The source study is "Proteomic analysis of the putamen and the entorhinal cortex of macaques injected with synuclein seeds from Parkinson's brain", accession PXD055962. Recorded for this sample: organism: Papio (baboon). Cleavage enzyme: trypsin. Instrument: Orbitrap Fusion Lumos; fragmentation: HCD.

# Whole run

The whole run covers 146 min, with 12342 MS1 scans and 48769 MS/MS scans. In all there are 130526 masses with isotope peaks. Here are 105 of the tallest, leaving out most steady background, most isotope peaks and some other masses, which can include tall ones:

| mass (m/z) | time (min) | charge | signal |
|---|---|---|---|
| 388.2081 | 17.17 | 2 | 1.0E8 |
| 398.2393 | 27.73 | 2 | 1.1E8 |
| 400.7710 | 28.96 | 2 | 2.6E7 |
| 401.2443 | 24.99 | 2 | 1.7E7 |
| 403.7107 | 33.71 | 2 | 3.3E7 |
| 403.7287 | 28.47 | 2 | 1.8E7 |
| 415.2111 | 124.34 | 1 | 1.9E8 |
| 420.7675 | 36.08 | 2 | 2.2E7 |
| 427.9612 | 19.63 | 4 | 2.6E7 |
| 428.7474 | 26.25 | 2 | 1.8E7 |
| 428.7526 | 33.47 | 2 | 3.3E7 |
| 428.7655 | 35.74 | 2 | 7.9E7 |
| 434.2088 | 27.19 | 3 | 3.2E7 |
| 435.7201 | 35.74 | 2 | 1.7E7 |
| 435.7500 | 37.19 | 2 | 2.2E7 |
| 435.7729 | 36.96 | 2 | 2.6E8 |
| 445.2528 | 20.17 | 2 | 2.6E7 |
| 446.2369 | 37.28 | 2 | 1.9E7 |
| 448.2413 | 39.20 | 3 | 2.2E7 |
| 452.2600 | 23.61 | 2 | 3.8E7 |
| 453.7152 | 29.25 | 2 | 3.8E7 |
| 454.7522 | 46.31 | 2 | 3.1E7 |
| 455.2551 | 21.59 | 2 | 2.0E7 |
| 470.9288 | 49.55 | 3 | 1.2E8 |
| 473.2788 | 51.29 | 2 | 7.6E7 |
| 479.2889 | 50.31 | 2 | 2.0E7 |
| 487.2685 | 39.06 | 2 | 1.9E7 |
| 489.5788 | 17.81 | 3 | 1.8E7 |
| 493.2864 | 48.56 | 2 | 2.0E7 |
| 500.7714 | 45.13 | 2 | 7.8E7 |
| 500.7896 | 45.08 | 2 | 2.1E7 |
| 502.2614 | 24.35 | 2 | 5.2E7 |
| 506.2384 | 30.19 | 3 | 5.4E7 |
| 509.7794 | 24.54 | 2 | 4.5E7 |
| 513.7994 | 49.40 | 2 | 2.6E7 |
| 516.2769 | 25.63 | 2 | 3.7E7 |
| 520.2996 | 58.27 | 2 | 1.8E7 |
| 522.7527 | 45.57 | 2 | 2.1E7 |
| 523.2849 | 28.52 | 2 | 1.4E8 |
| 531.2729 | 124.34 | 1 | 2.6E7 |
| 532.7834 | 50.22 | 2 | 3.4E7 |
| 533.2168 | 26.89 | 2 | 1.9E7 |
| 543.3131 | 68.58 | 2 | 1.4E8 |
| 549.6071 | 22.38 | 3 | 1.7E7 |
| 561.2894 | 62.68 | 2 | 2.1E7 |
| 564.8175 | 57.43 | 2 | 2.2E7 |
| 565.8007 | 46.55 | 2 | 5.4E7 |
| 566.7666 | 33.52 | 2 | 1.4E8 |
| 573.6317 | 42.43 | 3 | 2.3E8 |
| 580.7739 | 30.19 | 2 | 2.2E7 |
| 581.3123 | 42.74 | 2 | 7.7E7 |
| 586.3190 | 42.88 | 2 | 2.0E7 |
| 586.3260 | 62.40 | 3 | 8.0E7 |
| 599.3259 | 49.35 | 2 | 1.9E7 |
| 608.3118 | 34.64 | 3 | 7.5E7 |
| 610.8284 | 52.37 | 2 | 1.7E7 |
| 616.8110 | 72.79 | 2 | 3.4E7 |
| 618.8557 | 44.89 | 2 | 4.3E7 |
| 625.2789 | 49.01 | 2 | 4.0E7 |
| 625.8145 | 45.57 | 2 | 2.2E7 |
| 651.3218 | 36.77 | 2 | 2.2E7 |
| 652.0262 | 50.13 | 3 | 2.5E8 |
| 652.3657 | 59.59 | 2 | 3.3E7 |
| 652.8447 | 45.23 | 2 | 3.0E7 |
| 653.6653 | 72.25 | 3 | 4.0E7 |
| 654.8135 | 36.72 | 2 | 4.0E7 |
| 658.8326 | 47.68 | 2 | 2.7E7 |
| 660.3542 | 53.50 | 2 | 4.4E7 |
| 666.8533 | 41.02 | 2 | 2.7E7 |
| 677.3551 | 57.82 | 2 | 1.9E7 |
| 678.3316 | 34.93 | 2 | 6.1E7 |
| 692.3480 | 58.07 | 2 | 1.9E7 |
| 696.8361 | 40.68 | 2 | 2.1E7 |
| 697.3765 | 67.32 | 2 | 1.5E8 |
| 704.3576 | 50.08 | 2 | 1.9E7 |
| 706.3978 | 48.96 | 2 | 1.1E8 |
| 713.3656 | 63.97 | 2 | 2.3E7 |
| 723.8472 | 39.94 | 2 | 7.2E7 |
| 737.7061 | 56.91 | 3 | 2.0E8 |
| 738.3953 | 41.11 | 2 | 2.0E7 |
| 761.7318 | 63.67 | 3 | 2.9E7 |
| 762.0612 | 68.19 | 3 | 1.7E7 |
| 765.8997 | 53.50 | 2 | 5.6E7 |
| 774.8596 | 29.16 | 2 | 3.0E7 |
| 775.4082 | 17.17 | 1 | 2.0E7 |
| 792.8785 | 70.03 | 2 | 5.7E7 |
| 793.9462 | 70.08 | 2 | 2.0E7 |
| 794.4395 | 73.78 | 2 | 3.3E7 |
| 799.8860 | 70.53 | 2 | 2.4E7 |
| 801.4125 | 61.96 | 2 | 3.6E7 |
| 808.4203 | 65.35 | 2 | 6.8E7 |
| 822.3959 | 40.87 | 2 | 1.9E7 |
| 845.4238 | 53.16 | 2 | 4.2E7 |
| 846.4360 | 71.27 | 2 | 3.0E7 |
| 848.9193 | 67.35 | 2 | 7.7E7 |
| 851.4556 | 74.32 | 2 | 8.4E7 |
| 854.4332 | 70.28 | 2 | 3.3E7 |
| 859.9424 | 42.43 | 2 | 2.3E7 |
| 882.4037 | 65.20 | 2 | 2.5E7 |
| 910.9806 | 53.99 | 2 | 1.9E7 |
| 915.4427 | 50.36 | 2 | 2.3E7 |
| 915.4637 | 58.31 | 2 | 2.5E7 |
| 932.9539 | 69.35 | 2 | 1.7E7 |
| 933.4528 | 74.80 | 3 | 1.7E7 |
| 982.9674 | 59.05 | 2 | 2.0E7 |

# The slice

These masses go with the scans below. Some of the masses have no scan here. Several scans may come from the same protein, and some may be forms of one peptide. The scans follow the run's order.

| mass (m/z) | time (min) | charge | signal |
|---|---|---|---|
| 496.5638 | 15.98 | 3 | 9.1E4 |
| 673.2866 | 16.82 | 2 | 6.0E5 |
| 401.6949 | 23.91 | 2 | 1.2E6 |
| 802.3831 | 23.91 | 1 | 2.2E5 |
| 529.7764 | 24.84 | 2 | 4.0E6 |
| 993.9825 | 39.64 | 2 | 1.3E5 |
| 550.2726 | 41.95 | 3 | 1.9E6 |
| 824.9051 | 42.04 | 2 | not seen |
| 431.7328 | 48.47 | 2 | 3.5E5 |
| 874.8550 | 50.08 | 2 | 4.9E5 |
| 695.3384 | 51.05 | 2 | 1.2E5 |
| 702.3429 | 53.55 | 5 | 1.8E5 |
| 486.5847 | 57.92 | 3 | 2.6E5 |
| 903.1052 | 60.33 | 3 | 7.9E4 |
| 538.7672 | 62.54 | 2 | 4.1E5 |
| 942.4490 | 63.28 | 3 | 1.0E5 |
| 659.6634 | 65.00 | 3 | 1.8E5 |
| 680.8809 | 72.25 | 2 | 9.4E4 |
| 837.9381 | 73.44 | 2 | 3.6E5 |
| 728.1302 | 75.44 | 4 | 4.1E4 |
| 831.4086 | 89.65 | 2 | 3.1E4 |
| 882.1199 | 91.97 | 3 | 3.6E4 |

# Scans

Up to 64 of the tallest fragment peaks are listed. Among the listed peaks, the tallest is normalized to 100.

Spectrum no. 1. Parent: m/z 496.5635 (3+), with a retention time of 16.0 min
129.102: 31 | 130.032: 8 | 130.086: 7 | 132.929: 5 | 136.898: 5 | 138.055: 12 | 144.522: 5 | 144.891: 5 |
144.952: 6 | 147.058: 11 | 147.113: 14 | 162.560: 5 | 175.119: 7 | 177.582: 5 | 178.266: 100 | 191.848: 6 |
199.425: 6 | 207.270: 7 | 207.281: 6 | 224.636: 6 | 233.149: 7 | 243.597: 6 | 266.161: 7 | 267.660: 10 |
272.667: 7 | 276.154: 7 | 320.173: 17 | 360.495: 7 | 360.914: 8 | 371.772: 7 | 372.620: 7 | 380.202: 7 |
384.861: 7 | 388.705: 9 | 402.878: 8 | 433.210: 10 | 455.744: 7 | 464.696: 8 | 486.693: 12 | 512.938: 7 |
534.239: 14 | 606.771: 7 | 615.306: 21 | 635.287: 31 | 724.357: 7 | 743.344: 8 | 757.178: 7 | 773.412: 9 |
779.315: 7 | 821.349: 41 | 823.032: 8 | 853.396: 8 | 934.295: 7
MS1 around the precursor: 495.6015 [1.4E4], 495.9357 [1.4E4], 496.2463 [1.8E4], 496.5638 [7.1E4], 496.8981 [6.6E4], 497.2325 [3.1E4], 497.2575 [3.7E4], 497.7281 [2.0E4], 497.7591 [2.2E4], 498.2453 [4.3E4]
Fragment ions: 147.113 = y1 +K | 276.154 = y2 +E | 534.239 = y4 +EE | 635.287 = y5 +T | 821.349 = y7 +GE | 266.161 = b2 +KH | 380.202 = b3 +N | 724.357 = b6 +LC(pam)G | 853.396 = b7 +E | 606.771 = b10^2+ +TEE | 129.102 = y1-H2O | 130.086 = y1-NH3
Proposed peptide: KHNLC(pam)GETEEEK (0.70)
From: Glutathione S-transferase (GSTM2, A0A2I3LHQ0, Papio anubis), if the peptide is right

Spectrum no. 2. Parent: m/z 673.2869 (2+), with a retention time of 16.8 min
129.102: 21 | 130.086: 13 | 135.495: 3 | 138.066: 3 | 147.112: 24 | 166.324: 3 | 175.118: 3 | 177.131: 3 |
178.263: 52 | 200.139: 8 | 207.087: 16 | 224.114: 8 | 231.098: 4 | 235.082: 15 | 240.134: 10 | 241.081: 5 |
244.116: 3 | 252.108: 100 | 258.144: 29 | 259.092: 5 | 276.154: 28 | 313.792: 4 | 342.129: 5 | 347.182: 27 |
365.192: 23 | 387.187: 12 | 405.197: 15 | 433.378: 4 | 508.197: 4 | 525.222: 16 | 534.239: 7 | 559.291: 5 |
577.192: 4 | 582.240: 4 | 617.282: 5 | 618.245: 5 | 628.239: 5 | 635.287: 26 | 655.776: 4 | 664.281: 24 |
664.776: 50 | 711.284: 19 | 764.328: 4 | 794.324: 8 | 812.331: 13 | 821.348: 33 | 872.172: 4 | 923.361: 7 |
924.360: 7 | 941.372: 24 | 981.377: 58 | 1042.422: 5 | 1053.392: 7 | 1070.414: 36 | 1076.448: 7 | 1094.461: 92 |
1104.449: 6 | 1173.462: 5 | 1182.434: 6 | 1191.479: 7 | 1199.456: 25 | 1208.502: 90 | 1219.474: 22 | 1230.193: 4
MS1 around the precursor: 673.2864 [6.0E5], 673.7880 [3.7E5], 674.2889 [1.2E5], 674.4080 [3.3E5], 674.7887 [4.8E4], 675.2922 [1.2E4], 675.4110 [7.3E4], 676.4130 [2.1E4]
Fragment ions: 147.112 = y1 +K | 276.154 = y2 +E | 405.197 = y3 +E | 534.239 = y4 +E | 635.287 = y5 +T | 764.328 = y6 +E | 821.348 = y7 +G | 981.377 = y8 +C(cam) | 1094.461 = y9 +L | 1208.502 = y10 +N | 252.108 = b2 +HN | 365.192 = b3 +L | 525.222 = b4 +C(cam) | 582.240 = b5 +G | 711.284 = b6 +E | 812.331 = b7 +T | 941.372 = b8 +E | 1070.414 = b9 +E | 1199.456 = b10 +E | 129.102 = y1-H2O | 130.086 = y1-NH3 | 258.144 = y2-H2O | 387.187 = y3-H2O | 617.282 = y5-H2O | 1076.448 = y9-H2O | 1191.479 = y10-NH3 | 235.082 = b2-NH3 | 347.182 = b3-H2O | 508.197 = b4-NH3 | 794.324 = b7-H2O | 923.361 = b8-H2O | 1053.392 = b9-NH3 | 1182.434 = b10-NH3 | 224.114 = a2 | 1042.422 = a9 | 664.281 = precursor-H2O^2+ | 664.776 = precursor-NH3^2+ | 231.098 = int(ET) | 241.081 = int(EE-H2O) | 259.092 = int(EE) | 924.360 = b8-H2O 13C
Proposed peptide: HNLC(cam)GETEEEK (0.99)
From: Glutathione S-transferase (GSTM2, A0A2I3LHQ0, Papio anubis)

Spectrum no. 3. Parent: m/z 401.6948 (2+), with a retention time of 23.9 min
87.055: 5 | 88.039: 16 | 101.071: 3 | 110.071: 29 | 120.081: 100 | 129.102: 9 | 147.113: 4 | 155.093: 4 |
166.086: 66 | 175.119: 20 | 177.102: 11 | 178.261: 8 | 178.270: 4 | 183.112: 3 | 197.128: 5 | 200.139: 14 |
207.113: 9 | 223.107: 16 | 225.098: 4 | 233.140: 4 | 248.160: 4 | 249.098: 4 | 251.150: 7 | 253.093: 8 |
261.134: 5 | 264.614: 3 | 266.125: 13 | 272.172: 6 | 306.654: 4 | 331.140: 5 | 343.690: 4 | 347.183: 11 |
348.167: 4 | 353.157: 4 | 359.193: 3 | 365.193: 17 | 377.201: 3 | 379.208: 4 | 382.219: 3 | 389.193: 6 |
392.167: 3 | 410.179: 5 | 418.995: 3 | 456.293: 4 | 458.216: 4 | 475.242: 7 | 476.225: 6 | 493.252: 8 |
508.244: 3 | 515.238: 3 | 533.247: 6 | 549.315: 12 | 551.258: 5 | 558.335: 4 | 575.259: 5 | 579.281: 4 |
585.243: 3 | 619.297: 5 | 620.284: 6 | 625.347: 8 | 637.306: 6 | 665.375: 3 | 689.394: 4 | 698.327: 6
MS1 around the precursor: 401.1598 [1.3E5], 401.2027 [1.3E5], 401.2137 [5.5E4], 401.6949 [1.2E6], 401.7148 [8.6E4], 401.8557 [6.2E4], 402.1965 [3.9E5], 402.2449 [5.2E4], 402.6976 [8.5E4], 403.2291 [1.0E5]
Fragment ions: 166.086 = y1 +F | 223.107 = y2 +G | 575.259 = y5 +HQS | 365.193 = b3 +NLH | 493.252 = b4 +Q | 637.306 = b6 +SG | 347.183 = b3-H2O | 348.167 = b3-NH3 | 475.242 = b4-H2O | 476.225 = b4-NH3 | 619.297 = b6-H2O | 620.284 = b6-NH3 | 87.055 = a1 | 200.139 = a2 | 251.150 = int(LH) | 266.125 = int(HQ) | 353.157 = int(HQS) | 379.208 = int(LHQ) | 410.179 = int(HQSG) | 101.071 = imm Q | 110.071 = imm H | 120.081 = imm F
Proposed peptide: NLHQSGF (0.95)
From: Dihydropyrimidinase-related protein 2 (DPYSL2, A0A096NZ33, Papio anubis)

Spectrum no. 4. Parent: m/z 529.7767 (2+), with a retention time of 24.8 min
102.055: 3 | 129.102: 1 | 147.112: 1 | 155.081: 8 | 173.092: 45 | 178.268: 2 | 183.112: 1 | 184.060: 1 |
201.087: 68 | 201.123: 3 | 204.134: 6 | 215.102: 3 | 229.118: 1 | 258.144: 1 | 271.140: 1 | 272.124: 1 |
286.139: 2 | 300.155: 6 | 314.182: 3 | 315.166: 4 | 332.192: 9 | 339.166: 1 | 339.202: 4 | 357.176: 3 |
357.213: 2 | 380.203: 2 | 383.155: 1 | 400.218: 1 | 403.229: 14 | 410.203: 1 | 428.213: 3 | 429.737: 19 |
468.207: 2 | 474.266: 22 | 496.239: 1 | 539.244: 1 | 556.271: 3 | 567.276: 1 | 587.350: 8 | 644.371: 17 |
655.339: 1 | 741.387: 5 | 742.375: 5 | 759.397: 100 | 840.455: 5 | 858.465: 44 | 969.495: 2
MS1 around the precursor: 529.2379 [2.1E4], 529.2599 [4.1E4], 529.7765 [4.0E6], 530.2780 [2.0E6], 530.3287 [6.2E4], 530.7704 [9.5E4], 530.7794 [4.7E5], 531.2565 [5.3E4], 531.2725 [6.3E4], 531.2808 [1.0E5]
Fragment ions: none made
Proposed peptide: not identified

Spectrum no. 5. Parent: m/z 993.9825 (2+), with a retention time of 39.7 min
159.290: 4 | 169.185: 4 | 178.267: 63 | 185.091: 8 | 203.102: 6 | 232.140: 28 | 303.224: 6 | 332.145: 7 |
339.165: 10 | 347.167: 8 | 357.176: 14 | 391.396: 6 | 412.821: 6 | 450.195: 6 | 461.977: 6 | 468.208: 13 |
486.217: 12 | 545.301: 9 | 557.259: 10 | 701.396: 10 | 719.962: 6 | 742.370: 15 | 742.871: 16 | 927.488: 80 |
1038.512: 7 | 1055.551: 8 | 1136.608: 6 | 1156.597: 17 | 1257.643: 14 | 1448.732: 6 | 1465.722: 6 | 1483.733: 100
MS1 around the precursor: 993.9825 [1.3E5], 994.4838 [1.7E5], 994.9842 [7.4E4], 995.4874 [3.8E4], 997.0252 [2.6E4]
Fragment ions: 232.140 = y2 +GR | 347.167 = y3 +N(deam) | 545.301 = y5 +VV | 701.396 = y7 +GV | 927.488 = y9 +PE | 1055.551 = y10 +Q | 1156.597 = y11 +T | 1257.643 = y12 +T | 1483.733 = y14 +PE | 742.370 = y14^2+ | 1038.512 = y10-NH3 | 1465.722 = y14-H2O | 357.176 = b4-H2O | 486.217 = b5-H2O | 185.091 = int(TT-H2O) | 203.102 = int(TT) | 332.145 = int(TTE) | 557.259 = int(PETTQ) | 742.871 = y14^2+ 13C
Proposed peptide: ATTTEPETTQPEGVVVN(deam)GR (0.99)
From: Adducin 2 (ADD2, A0A096N0H9, Papio anubis)

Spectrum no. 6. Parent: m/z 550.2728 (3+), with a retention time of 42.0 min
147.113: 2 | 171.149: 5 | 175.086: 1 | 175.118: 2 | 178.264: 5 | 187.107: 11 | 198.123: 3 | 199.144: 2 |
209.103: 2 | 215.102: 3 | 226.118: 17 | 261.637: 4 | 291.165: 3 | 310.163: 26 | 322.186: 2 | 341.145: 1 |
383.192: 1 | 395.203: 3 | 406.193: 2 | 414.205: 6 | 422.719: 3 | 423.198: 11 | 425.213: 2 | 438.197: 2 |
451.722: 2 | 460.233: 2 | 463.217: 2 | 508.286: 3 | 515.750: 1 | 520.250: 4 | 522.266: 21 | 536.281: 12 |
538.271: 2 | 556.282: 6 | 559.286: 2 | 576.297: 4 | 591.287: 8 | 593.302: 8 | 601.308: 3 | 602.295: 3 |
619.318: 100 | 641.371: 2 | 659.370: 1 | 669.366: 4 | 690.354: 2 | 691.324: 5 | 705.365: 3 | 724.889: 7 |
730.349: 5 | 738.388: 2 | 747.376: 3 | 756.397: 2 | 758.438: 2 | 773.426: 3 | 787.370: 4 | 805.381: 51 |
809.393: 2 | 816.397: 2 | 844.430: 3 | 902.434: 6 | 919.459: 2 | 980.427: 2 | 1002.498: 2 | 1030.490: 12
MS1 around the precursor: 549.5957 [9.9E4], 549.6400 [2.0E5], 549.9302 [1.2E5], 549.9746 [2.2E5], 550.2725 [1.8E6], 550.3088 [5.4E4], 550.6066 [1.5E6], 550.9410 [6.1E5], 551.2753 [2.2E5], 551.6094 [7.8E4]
Fragment ions: 175.118 = y1 +R | 425.213 = y3 +YS | 522.266 = y4 +P | 261.637 = y4^2+ | 619.318 = y5 +P | 310.163 = y5^2+ | 747.376 = y6 +Q | 844.430 = y7 +P | 422.719 = y7^2+ | 215.102 = b2 +DV | 423.198 = b4 +AH | 536.281 = b5 +L | 593.302 = b6 +G | 690.354 = b7 +P | 805.381 = b8 +D | 902.434 = b9 +P | 451.722 = b9^2+ | 1030.490 = b10 +Q | 515.750 = b10^2+ | 601.308 = y5-H2O | 602.295 = y5-NH3 | 730.349 = y6-NH3 | 414.205 = y7-NH3^2+ | 520.250 = y9-NH3^2+ | 787.370 = b8-H2O | 187.107 = a2 | 395.203 = a4 | 508.286 = a5 | 1002.498 = a10 | 198.123 = int(PQ-CO) | 209.103 = int(AH) | 226.118 = int(PQ) | 322.186 = int(AHL) | 341.145 = int(DPQ) | 383.192 = int(LGPD) | 438.197 = int(PDPQ)
Proposed peptide: DVAHLGPDPQPPYSR (0.99)
From: Dihydropyrimidinase-related protein 2 (DPYSL2, A0A096NZ33, Papio anubis)

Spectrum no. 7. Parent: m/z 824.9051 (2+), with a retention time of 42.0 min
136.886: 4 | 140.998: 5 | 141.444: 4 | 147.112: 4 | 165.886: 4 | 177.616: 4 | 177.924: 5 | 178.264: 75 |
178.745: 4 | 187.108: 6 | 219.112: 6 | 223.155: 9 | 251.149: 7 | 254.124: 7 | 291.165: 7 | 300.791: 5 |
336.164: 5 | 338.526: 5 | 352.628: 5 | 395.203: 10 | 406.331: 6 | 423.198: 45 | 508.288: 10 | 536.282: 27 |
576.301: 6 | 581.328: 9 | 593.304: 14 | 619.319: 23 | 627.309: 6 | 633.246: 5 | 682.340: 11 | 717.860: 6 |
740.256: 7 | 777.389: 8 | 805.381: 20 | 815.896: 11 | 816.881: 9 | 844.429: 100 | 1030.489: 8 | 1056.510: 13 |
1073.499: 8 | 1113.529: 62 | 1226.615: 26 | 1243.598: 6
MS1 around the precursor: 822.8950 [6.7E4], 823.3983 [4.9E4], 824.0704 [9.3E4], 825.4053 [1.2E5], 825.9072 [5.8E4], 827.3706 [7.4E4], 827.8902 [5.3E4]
The same neutral mass as scan 6, in a different charge state and at about the same time. The peaks in common include that scan's b4, b5, b6, b8, b10, y5 and y7.
Fragment ions: 619.319 = y5 | 844.429 = y7 +PQ | 1056.510 = y9 +PD | 1113.529 = y10 +G | 1226.615 = y11 +L | 682.340 = y12^2+ +H | 717.860 = y13^2+ +A | 423.198 = b4 | 536.282 = b5 +L | 593.304 = b6 +G | 805.381 = b8 +PD | 1030.489 = b10 +PQ | 187.108 = a2 | 395.203 = a4 | 508.288 = a5 | 777.389 = a8 | 815.896 = precursor-H2O^2+ | 223.155 = int(HL-CO) | 251.149 = int(HL)
Proposed peptide: DVAHLGPDPQPPYSR (0.99)
From: Dihydropyrimidinase-related protein 2 (DPYSL2, A0A096NZ33, Papio anubis)

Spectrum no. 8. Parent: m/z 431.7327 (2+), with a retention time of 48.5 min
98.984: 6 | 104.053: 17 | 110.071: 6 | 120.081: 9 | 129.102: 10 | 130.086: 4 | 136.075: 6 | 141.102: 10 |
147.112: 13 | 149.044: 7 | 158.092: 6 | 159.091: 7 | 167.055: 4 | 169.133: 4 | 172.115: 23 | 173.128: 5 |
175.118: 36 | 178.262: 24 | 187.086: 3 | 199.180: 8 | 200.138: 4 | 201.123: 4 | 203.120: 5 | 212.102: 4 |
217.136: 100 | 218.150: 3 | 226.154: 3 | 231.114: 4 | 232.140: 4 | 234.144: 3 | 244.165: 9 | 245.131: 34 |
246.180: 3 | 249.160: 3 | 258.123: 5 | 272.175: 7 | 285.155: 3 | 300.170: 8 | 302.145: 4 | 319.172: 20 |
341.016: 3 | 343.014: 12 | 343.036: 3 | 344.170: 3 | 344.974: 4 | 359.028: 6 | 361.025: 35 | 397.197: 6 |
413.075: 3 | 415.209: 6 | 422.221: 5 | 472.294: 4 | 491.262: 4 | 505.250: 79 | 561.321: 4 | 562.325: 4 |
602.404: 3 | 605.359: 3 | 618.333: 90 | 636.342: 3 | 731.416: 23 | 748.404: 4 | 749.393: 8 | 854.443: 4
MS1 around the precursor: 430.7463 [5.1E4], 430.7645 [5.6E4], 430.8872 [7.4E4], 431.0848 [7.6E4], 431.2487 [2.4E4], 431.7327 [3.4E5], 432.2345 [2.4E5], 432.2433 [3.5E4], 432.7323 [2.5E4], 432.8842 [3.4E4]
Fragment ions: 175.118 = y1 +R | 232.140 = y2 +G | 319.172 = y3 +S | 505.250 = y4 +W | 618.333 = y5 +I | 731.416 = y6 +L | 245.131 = b2 +ML | 158.092 = y1-NH3 | 302.145 = y3-NH3 | 217.136 = a2 | 272.175 = int(IW-CO) | 300.170 = int(IW) | 104.053 = imm M | 159.091 = imm W
Proposed peptide: MLIWSGR (0.99)
From: Protein FAM162A (FAM162A, A0A8I5N7C8, Papio anubis)

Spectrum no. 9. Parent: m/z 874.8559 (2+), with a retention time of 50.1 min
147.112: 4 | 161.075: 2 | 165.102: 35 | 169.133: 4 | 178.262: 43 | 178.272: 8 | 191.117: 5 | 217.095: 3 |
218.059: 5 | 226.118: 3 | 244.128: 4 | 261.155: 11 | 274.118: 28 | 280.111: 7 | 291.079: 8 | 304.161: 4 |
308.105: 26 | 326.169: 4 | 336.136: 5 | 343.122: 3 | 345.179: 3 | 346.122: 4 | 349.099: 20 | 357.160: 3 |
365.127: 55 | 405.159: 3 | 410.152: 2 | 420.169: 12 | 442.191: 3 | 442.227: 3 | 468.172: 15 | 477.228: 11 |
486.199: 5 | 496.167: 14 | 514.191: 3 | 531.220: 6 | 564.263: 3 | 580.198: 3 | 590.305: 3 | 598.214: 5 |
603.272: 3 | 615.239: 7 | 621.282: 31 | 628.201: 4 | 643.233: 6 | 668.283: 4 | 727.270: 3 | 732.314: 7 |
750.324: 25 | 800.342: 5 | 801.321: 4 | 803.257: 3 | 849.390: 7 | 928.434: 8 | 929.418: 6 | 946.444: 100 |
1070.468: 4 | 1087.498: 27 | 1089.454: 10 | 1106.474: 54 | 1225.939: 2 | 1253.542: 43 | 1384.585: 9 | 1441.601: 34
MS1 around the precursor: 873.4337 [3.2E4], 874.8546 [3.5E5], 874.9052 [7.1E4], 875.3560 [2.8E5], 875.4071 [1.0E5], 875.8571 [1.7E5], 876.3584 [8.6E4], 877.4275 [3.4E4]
Fragment ions: 147.112 = y1 +K | 261.155 = y2 +N | 477.228 = y4 +SE | 564.263 = y5 +S | 621.282 = y6 +G | 750.324 = y7 +E | 849.390 = y8 +V | 946.444 = y9 +P | 1106.474 = y10 +C(cam) | 1253.542 = y11 +F | 1384.585 = y12 +M | 1441.601 = y13 +G | 801.321 = y14^2+ +C(cam) | 308.105 = b2 +FC(cam) | 365.127 = b3 +G | 496.167 = b4 +M | 643.233 = b5 +F | 803.257 = b6 +C(cam) | 244.128 = y2-NH3 | 603.272 = y6-H2O | 732.314 = y7-H2O | 928.434 = y9-H2O | 929.418 = y9-NH3 | 1089.454 = y10-NH3 | 280.111 = a2 | 468.172 = a4 | 615.239 = a5 | 218.059 = int(C(cam)G) | 326.169 = int(PVE) | 336.136 = int(GMF) | 349.099 = int(C(cam)GM) | 357.160 = int(C(cam)PV) | 405.159 = int(FC(cam)P) | 486.199 = int(C(cam)PVE)
Proposed peptide: FC(cam)GMFC(cam)PVEGSSENK (0.99)
From: Dihydropyrimidinase-related protein 2 (DPYSL2, A0A096NZ33, Papio anubis)

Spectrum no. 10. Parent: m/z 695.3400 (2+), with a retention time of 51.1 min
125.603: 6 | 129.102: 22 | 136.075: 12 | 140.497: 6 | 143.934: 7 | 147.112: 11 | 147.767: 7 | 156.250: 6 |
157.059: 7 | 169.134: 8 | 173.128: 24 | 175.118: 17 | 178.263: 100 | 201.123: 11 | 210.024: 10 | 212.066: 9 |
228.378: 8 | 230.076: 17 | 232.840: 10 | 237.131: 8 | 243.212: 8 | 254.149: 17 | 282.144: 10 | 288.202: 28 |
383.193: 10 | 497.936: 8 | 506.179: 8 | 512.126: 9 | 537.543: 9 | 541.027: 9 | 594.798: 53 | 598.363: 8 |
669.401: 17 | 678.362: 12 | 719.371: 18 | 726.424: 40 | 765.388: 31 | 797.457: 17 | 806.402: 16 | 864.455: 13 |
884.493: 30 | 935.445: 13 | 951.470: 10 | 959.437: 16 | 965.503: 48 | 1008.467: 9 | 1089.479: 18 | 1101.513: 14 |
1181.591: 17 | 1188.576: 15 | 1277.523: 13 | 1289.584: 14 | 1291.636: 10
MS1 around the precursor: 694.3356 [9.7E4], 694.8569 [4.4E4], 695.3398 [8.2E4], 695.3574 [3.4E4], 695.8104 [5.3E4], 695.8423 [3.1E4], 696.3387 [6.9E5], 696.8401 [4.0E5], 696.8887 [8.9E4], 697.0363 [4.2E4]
Fragment ions: 175.118 = y1 +R | 669.401 = y6 | 726.424 = y7 +G | 797.457 = y8 +A | 884.493 = y9 +S | 230.076 = b2 +DN | 212.066 = b2-H2O
Proposed peptide: DNFESAGPLANVR (0.99)
From: Nitric oxide synthase 1 (NOS1, A0A096N287, Papio anubis)

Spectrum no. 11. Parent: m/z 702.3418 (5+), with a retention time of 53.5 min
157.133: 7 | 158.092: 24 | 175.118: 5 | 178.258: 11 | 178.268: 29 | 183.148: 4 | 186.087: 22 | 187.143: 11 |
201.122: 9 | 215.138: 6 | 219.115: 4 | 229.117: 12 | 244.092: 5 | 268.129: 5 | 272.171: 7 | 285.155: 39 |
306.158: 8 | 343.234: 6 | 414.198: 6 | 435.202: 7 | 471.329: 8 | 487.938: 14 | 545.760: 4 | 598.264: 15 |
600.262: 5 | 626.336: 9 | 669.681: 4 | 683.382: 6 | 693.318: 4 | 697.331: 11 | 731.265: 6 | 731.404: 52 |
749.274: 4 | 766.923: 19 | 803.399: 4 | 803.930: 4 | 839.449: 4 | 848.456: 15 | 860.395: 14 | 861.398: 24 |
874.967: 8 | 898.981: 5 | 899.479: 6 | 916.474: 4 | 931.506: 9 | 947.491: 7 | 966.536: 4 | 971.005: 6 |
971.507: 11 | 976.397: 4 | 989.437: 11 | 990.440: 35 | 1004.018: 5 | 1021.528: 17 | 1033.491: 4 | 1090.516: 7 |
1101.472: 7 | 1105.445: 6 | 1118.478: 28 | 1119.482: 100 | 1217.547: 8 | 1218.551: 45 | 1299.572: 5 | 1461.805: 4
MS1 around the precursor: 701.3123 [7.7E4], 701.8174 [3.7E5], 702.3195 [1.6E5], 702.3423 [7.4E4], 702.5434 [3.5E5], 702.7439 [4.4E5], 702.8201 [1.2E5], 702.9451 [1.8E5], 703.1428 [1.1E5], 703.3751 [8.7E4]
Fragment ions: 343.234 = y3 +PVK | 471.329 = y4 +K | 966.536 = y8 | 626.336 = y11^2+ +GEV | 1461.805 = y13 +PI | 731.404 = y13^2+ | 487.938 = y13^3+ | 766.923 = y14^2+ +A | 848.456 = y15^2+ +Y | 898.981 = y16^2+ +T | 971.005 = y18^2+ +GS | 1021.528 = y19^2+ +T | 229.117 = b2 +VE | 749.274 = b7 | 976.397 = b9 +LN | 1105.445 = b10 +E | 839.449 = y15-H2O^2+ | 268.129 = b3-H2O | 731.265 = b7-H2O | 201.122 = a2 | 899.479 = y16^2+ 13C | 971.507 = y18^2+ 13C
Proposed peptide: VEGDTC(cam)SLNEFTITGSTYAPIGEVHKDDKPVK (0.90)
From: Calcium-transporting ATPase (ATP2A2, A0A2I3LTI8, Papio anubis)
Further peaks fit a co-eluting peptide: NAVEEYVYEMR/2 at m/z 701.82, with 175.118 = y1 | 186.087 = b2 | 285.155 = b3 | 306.158 = y2 | 414.198 = b4 | 435.202 = y3 | 598.264 = y4 | 697.331 = y5 | 860.395 = y6 | 989.437 = y7 | 1118.478 = y8 | 1217.547 = y9

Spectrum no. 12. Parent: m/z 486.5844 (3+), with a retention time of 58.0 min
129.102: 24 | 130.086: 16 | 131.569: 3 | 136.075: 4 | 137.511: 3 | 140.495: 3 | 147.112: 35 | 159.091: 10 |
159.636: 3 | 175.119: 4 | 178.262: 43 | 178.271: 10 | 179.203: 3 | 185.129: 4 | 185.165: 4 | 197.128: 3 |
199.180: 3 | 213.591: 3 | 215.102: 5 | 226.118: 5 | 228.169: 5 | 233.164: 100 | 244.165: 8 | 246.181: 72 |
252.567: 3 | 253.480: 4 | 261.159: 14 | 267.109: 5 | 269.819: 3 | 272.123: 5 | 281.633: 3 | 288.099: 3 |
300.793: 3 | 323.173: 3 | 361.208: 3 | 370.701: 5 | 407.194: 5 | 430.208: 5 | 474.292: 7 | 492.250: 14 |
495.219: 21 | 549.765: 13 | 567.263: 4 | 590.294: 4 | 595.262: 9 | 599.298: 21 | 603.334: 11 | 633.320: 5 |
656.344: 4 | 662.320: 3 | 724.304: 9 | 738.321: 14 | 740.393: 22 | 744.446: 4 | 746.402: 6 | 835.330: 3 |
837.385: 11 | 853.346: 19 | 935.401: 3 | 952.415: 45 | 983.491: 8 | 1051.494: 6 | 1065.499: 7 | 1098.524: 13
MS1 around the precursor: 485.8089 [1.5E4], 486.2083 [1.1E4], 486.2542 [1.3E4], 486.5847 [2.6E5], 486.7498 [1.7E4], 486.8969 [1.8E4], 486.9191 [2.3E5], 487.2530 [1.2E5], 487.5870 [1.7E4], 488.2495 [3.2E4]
Fragment ions: 147.112 = y1 +K | 246.181 = y2 +V | 361.208 = y3 +D | 474.292 = y4 +I | 603.334 = y5 +E | 740.393 = y6 +H | 370.701 = y6^2+ | 983.491 = y8 +GW | 492.250 = y8^2+ | 1098.524 = y9 +D | 549.765 = y9^2+ | 599.298 = y10^2+ +V | 261.159 = b2 +FI | 129.102 = y1-H2O | 130.086 = y1-NH3 | 228.169 = y2-H2O | 590.294 = y10-H2O^2+ | 233.164 = a2 | 215.102 = int(VD) | 267.109 = int(HE) | 272.123 = int(VDG) | 495.219 = int(HEID) | 159.091 = imm W
Proposed peptide: FIVDGWHEIDVK (0.99)
From: Hydroxyacyl-coenzyme A dehydrogenase, mitochondrial (HADH, A0A096N3L0, Papio anubis)

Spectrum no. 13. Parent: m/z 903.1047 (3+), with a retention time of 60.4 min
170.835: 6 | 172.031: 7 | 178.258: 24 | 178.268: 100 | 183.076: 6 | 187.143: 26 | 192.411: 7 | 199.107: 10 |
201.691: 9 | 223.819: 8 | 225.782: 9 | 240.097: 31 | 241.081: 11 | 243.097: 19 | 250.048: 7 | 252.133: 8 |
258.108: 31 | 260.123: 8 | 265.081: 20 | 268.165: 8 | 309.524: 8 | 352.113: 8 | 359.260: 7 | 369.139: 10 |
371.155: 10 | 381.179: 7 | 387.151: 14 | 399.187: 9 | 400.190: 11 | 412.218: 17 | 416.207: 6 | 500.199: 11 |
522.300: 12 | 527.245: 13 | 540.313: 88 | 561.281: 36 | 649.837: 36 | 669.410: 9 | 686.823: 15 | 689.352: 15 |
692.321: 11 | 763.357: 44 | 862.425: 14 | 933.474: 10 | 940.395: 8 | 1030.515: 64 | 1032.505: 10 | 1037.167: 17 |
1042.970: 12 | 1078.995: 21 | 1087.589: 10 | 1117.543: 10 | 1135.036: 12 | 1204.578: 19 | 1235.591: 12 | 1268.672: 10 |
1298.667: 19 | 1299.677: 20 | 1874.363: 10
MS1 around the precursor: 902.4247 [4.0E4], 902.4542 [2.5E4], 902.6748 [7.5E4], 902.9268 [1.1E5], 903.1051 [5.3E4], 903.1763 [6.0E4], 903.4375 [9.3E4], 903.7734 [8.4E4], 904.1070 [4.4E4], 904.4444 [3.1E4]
Fragment ions: 561.281 = y5 | 692.321 = y6 +M | 763.357 = y7 +A | 862.425 = y8 +V | 1030.515 = y10 +PA | 1117.543 = y11 +S | 1204.578 = y12 +S | 686.823 = b12-H2O^2+ | 187.143 = a2 | 268.165 = int(PAV)
Proposed peptide: TITSQWKEEDATLSSPAVAMPTMGR (0.90)
From: Methylmalonate-semialdehyde/malonate-semialdehyde dehydrogenase [acylating], mitochondrial (ALDH6A1, A0A096N5G8, Papio anubis)

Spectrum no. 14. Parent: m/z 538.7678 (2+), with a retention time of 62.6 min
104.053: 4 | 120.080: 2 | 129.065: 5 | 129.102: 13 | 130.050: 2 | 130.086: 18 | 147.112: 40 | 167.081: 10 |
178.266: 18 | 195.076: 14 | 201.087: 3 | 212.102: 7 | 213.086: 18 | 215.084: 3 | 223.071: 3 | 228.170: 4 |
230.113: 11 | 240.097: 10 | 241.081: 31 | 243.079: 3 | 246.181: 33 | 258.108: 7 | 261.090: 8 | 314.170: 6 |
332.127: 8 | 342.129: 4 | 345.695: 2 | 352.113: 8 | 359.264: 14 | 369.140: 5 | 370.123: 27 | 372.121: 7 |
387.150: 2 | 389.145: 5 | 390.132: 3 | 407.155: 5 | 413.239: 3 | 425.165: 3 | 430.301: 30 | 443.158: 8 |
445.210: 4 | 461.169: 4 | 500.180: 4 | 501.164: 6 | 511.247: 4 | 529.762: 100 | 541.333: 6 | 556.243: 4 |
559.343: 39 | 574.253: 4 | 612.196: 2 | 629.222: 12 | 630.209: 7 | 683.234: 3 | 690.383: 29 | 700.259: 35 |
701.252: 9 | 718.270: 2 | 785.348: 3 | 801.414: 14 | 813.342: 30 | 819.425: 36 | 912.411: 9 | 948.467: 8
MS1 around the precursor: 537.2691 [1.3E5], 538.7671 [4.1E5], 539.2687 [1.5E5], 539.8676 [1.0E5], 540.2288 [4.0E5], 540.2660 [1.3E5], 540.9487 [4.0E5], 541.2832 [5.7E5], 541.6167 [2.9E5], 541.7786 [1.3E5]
Fragment ions: 147.112 = y1 +K | 246.181 = y2 +V | 359.264 = y3 +L | 430.301 = y4 +A | 559.343 = y5 +E | 690.383 = y6 +M | 345.695 = y6^2+ | 819.425 = y7 +E | 948.467 = y8 +E | 258.108 = b2 +QE | 387.150 = b3 +E | 718.270 = b6 +MEA | 129.102 = y1-H2O | 130.086 = y1-NH3 | 228.170 = y2-H2O | 541.333 = y5-H2O | 801.414 = y7-H2O | 240.097 = b2-H2O | 241.081 = b2-NH3 | 369.140 = b3-H2O | 370.123 = b3-NH3 | 500.180 = b4-H2O | 501.164 = b4-NH3 | 629.222 = b5-H2O | 630.209 = b5-NH3 | 700.259 = b6-H2O | 813.342 = b7-H2O | 912.411 = b8-H2O | 230.113 = a2 | 529.762 = precursor-H2O^2+ | 201.087 = int(EA) | 243.079 = int(EM-H2O) | 261.090 = int(EM) | 314.170 = int(EAL) | 332.127 = int(MEA) | 372.121 = int(EEM-H2O) | 390.132 = int(EEM) | 413.239 = int(EALV) | 445.210 = int(MEAL) | 461.169 = int(EMEA) | 104.053 = imm M
Proposed peptide: QEEMEALVK (0.99)
From: Dihydropyrimidinase-related protein 2 (DPYSL2, A0A096NZ33, Papio anubis)

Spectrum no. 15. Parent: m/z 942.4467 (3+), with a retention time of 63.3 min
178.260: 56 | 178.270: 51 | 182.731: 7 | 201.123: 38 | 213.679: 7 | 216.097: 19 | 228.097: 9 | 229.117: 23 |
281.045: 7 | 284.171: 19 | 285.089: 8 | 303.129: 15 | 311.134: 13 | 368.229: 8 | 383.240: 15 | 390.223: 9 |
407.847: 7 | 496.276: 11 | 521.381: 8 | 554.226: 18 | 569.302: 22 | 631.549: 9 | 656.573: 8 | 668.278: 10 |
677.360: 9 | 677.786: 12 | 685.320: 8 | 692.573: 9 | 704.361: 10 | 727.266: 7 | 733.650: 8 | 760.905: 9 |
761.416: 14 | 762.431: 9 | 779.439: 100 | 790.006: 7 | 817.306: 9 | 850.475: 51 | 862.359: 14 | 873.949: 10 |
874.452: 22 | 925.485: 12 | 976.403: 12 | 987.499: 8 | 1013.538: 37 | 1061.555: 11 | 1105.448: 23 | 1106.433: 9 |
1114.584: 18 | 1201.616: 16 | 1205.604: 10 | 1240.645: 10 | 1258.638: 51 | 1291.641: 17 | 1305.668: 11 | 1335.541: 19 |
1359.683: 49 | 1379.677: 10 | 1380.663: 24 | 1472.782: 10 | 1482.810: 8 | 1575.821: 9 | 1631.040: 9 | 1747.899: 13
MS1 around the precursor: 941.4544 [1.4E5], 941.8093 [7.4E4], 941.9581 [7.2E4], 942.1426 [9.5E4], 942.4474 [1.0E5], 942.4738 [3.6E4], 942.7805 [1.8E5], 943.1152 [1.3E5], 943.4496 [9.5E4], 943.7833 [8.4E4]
Against scan 11, this peptide measures about 682.35 Da lighter. The peaks in common include scan 11's b2, b9 and b10. Shifted by that mass, divided by the ion's charge: scan 11's y13 to 779.439 (y7 here), y13^2+ to 390.223 (y7^2+ here).
Fragment ions: 284.171 = y2 +HK | 383.240 = y3 +V | 569.302 = y5 +GE | 779.439 = y7 +PI | 390.223 = y7^2+ | 850.475 = y8 +A | 1013.538 = y9 +Y | 1114.584 = y10 +T | 1201.616 = y11 +S | 1258.638 = y12 +G | 1359.683 = y13 +T | 1472.782 = y14 +I | 229.117 = b2 +VE | 862.359 = b8 | 976.403 = b9 +N | 1105.448 = b10 +E | 1335.541 = b12-H2O | 201.123 = a2 | 496.276 = int(PIGEV)
Proposed peptide: VEGDTC(cam)SLNEFTITGSTYAPIGEVHK (0.99)
From: Calcium-transporting ATPase (ATP2A2, A0A2I3LTI8, Papio anubis)

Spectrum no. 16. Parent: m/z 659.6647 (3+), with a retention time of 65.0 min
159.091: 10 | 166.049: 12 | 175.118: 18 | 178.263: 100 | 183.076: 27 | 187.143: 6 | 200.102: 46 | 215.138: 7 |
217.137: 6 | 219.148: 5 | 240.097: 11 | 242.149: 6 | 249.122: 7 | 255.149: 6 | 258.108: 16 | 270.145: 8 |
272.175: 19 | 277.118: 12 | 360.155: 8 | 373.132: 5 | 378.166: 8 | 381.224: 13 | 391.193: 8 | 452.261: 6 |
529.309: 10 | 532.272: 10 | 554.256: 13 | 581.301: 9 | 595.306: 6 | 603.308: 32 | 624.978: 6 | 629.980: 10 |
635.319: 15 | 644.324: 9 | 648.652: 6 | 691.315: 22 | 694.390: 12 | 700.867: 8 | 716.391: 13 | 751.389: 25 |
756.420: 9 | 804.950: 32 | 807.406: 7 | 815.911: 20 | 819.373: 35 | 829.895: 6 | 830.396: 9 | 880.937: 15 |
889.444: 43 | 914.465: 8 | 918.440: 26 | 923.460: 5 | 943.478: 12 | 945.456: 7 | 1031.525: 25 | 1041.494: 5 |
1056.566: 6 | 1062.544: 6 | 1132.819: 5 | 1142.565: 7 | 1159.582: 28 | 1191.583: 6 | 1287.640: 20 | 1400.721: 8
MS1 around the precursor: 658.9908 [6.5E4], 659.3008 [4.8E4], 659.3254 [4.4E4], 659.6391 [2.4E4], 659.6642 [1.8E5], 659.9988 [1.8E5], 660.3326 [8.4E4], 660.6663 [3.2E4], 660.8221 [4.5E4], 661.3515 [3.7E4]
Fragment ions: 175.118 = y1 +R | 391.193 = y3 +SE | 554.256 = y4 +Y | 691.315 = y5 +H | 819.373 = y6 +Q | 918.440 = y7 +V | 1031.525 = y8 +L | 1159.582 = y9 +Q | 1287.640 = y10 +Q | 644.324 = y10^2+ | 1400.721 = y11 +L | 700.867 = y11^2+ | 751.389 = y12^2+ +T | 815.911 = y13^2+ +E | 889.444 = y14^2+ +F | 200.102 = b2 +AQ | 1142.565 = y9-NH3 | 635.319 = y10-H2O^2+ | 880.937 = y14-NH3^2+ | 183.076 = b2-NH3 | 187.143 = int(TL-CO) | 215.138 = int(TL) | 242.149 = int(LQ) | 249.122 = int(FE-CO) | 277.118 = int(FE) | 360.155 = int(FET-H2O) | 378.166 = int(FET)
Proposed peptide: AQFETLQQLVQHYSER (0.99)
From: Tyrosine-protein kinase (FYN, A0A2I3LE84, Papio anubis)

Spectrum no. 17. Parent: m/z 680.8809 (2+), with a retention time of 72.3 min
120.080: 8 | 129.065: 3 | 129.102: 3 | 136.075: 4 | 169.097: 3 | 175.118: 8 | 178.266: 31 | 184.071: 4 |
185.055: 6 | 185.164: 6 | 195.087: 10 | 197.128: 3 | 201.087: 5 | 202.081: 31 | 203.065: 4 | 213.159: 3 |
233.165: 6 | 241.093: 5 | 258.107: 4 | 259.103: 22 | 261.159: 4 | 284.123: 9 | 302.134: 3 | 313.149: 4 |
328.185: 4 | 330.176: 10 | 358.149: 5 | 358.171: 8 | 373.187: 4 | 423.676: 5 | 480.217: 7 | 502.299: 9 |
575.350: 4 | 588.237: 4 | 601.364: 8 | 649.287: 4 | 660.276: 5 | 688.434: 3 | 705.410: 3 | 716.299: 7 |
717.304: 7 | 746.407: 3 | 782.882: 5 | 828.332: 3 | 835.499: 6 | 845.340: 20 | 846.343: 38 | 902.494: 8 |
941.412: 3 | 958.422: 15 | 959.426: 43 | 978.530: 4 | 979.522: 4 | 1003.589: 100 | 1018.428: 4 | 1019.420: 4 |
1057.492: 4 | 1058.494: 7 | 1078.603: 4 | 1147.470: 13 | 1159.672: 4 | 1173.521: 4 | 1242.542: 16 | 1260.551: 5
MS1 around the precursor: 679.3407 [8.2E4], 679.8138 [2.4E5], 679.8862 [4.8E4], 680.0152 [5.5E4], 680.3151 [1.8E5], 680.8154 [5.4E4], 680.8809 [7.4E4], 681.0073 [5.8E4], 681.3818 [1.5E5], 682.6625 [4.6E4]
Fragment ions: 175.118 = y1 +R | 575.350 = y5 | 688.434 = y6 +L | 835.499 = y7 +F | 1003.589 = y9 +PA | 502.299 = y9^2+ | 1159.672 = y11 +GV | 202.081 = b2 +NS | 259.103 = b3 +G | 358.171 = b4 +V | 184.071 = b2-H2O | 185.055 = b2-NH3 | 241.093 = b3-H2O | 330.176 = a4 | 120.080 = imm F
Proposed peptide: NSGVPAFLTSVLR (0.99)
From: Huntingtin (HTT, A0A096ML42, Papio anubis)

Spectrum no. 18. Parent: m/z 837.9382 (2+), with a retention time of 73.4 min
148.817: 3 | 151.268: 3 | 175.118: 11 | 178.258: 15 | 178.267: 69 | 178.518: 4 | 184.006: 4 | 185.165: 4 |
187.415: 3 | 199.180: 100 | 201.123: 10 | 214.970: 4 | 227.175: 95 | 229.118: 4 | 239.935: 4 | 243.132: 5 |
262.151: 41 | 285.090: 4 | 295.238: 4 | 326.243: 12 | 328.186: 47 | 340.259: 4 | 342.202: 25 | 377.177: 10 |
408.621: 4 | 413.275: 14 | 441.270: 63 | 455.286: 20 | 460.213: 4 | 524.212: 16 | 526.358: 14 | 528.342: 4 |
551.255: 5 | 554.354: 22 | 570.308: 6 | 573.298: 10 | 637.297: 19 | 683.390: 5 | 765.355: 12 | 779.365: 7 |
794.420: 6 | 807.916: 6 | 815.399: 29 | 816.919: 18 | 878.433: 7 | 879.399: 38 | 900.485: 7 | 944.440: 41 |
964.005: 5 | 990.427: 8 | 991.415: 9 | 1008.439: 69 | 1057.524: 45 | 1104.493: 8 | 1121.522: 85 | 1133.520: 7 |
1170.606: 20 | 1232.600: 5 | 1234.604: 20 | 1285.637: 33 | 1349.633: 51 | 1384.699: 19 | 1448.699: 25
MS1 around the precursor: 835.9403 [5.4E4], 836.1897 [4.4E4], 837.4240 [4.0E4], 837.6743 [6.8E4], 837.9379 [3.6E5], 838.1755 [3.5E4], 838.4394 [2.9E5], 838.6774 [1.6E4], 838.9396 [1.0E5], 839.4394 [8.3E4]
Fragment ions: 175.118 = y1 +R | 262.151 = y2 +S | 377.177 = y3 +D | 524.212 = y4 +M(ox) | 637.297 = y5 +L | 765.355 = y6 +Q | 879.399 = y7 +N | 1008.439 = y8 +E | 1121.522 = y9 +L | 1234.604 = y10 +I | 1349.633 = y11 +D | 1448.699 = y12 +V | 227.175 = b2 +IL | 326.243 = b3 +V | 441.270 = b4 +D | 554.354 = b5 +I | 460.213 = y4-CH4SO | 573.298 = y5-CH4SO | 815.399 = y7-CH4SO | 944.440 = y8-CH4SO | 990.427 = y8-H2O | 991.415 = y8-NH3 | 1057.524 = y9-CH4SO | 1104.493 = y9-NH3 | 1170.606 = y10-CH4SO | 1285.637 = y11-CH4SO | 1384.699 = y12-CH4SO | 199.180 = a2 | 413.275 = a4 | 526.358 = a5 | 201.123 = int(DI-CO) | 229.118 = int(DI) | 243.132 = int(LE) | 328.186 = int(LVD) | 342.202 = int(DIL)
Proposed peptide: ILVDILENQLM(ox)DSR (0.99)
From: Glutathione S-transferase (GSTM2, A0A2I3LHQ0, Papio anubis)

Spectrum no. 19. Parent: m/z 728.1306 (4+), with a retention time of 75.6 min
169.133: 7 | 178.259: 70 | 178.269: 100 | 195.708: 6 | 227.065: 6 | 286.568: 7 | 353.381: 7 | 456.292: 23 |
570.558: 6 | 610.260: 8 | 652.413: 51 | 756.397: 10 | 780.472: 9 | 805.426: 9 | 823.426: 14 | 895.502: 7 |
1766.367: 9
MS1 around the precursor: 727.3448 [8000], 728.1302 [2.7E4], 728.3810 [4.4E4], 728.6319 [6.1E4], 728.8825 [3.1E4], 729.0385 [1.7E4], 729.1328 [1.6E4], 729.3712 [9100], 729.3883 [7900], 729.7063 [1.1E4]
Fragment ions: 456.292 = y4 | 652.413 = y6 +PV | 780.472 = y8 +GA | 895.502 = y9 +D | 823.426 = b7 | 805.426 = b15^2+
Proposed peptide: HKSEVEIPATVTAFVFEEDGAPVPALR (0.60)
From: Adducin 2 (ADD2, A0A096N0H9, Papio anubis), if the peptide is right

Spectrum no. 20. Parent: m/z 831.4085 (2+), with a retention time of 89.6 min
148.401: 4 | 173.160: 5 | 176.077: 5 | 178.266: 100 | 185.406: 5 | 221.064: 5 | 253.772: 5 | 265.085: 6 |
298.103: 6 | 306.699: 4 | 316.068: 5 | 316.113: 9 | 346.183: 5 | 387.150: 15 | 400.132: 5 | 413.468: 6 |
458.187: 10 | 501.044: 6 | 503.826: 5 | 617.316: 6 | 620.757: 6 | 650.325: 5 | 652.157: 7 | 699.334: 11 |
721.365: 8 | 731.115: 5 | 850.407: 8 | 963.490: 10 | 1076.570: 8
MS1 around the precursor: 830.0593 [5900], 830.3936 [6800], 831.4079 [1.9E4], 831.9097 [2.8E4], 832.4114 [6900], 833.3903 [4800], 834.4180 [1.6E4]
Fragment ions: 650.325 = y6 | 721.365 = y7 +A | 850.407 = y8 +E | 963.490 = y9 +L | 1076.570 = y10 +L | 316.113 = b3 +(ac)-GSE | 387.150 = b4 +A | 458.187 = b5 +A | 699.334 = b7 +QL | 298.103 = b3-H2O
Proposed peptide: (ac)-GSEAAQLLEAADFAAR (0.99)
From: Guanosine-3',5'-bis(diphosphate) 3'-pyrophosphohydrolase MESH1 (HDDC3, A0A096NK72, Papio anubis)

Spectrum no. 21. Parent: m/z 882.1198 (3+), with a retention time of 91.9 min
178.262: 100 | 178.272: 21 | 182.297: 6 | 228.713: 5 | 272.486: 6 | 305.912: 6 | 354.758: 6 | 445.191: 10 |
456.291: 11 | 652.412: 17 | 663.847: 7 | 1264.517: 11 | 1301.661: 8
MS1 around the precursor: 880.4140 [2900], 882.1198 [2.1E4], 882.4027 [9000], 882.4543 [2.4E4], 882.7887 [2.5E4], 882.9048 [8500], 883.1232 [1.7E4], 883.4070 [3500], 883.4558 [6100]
Fragment ions: 456.291 = y4 | 652.412 = y6 +PV | 445.191 = b4
Proposed peptide: SEVEIPATVTAFVFEEDGAPVPALR (0.60)
From: Adducin 2 (ADD2, A0A096N0H9, Papio anubis), if the peptide is right

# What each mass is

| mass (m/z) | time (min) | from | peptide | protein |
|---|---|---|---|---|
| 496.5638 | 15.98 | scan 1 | KHNLC(pam)GETEEEK (uncertain) | GSTM2, if the peptide is right |
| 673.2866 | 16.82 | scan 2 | HNLC(cam)GETEEEK | GSTM2 |
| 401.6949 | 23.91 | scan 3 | NLHQSGF | DPYSL2 |
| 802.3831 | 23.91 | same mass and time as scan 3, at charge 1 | NLHQSGF | DPYSL2 |
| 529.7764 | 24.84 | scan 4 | unknown | - |
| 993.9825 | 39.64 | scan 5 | ATTTEPETTQPEGVVVN(deam)GR | ADD2 |
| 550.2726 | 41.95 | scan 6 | DVAHLGPDPQPPYSR | DPYSL2 |
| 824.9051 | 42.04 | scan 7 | DVAHLGPDPQPPYSR | DPYSL2 |
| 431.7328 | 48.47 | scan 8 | MLIWSGR | FAM162A |
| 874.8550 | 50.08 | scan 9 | FC(cam)GMFC(cam)PVEGSSENK | DPYSL2 |
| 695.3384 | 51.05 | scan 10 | DNFESAGPLANVR | NOS1 |
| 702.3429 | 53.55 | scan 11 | VEGDTC(cam)SLNEFTITGSTYAPIGEVHKDDKPVK | ATP2A2 |
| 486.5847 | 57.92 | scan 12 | FIVDGWHEIDVK | HADH |
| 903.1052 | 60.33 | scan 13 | TITSQWKEEDATLSSPAVAMPTMGR | ALDH6A1 |
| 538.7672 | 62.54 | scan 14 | QEEMEALVK | DPYSL2 |
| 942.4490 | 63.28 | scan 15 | VEGDTC(cam)SLNEFTITGSTYAPIGEVHK | ATP2A2 |
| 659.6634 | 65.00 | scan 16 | AQFETLQQLVQHYSER | FYN |
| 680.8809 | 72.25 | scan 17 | NSGVPAFLTSVLR | HTT |
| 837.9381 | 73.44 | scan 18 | ILVDILENQLM(ox)DSR | GSTM2 |
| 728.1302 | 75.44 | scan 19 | HKSEVEIPATVTAFVFEEDGAPVPALR (uncertain) | ADD2, if the peptide is right |
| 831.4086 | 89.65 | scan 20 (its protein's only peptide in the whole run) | (ac)-GSEAAQLLEAADFAAR | HDDC3 (rests on one peptide) |
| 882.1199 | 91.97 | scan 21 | SEVEIPATVTAFVFEEDGAPVPALR (uncertain) | ADD2, if the peptide is right |

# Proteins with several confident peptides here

- Scans 2 and 18: 2 peptides of Glutathione S-transferase (GSTM2, A0A2I3LHQ0, Papio anubis). These scans cover residues 84-108 of its 218 residues. Scan 1 may belong here too.
- Scans 3, 6, 7, 9 and 14: 4 peptides of Dihydropyrimidinase-related protein 2 (DPYSL2, A0A096NZ33, Papio anubis). These scans cover residues 34-48, 70-84, 254-262 and 638-644 of its 677 residues.
- Scans 11 and 15: 2 peptides of Calcium-transporting ATPase (ATP2A2, A0A2I3LTI8, Papio anubis). These scans cover residues 372-403 of its 1040 residues.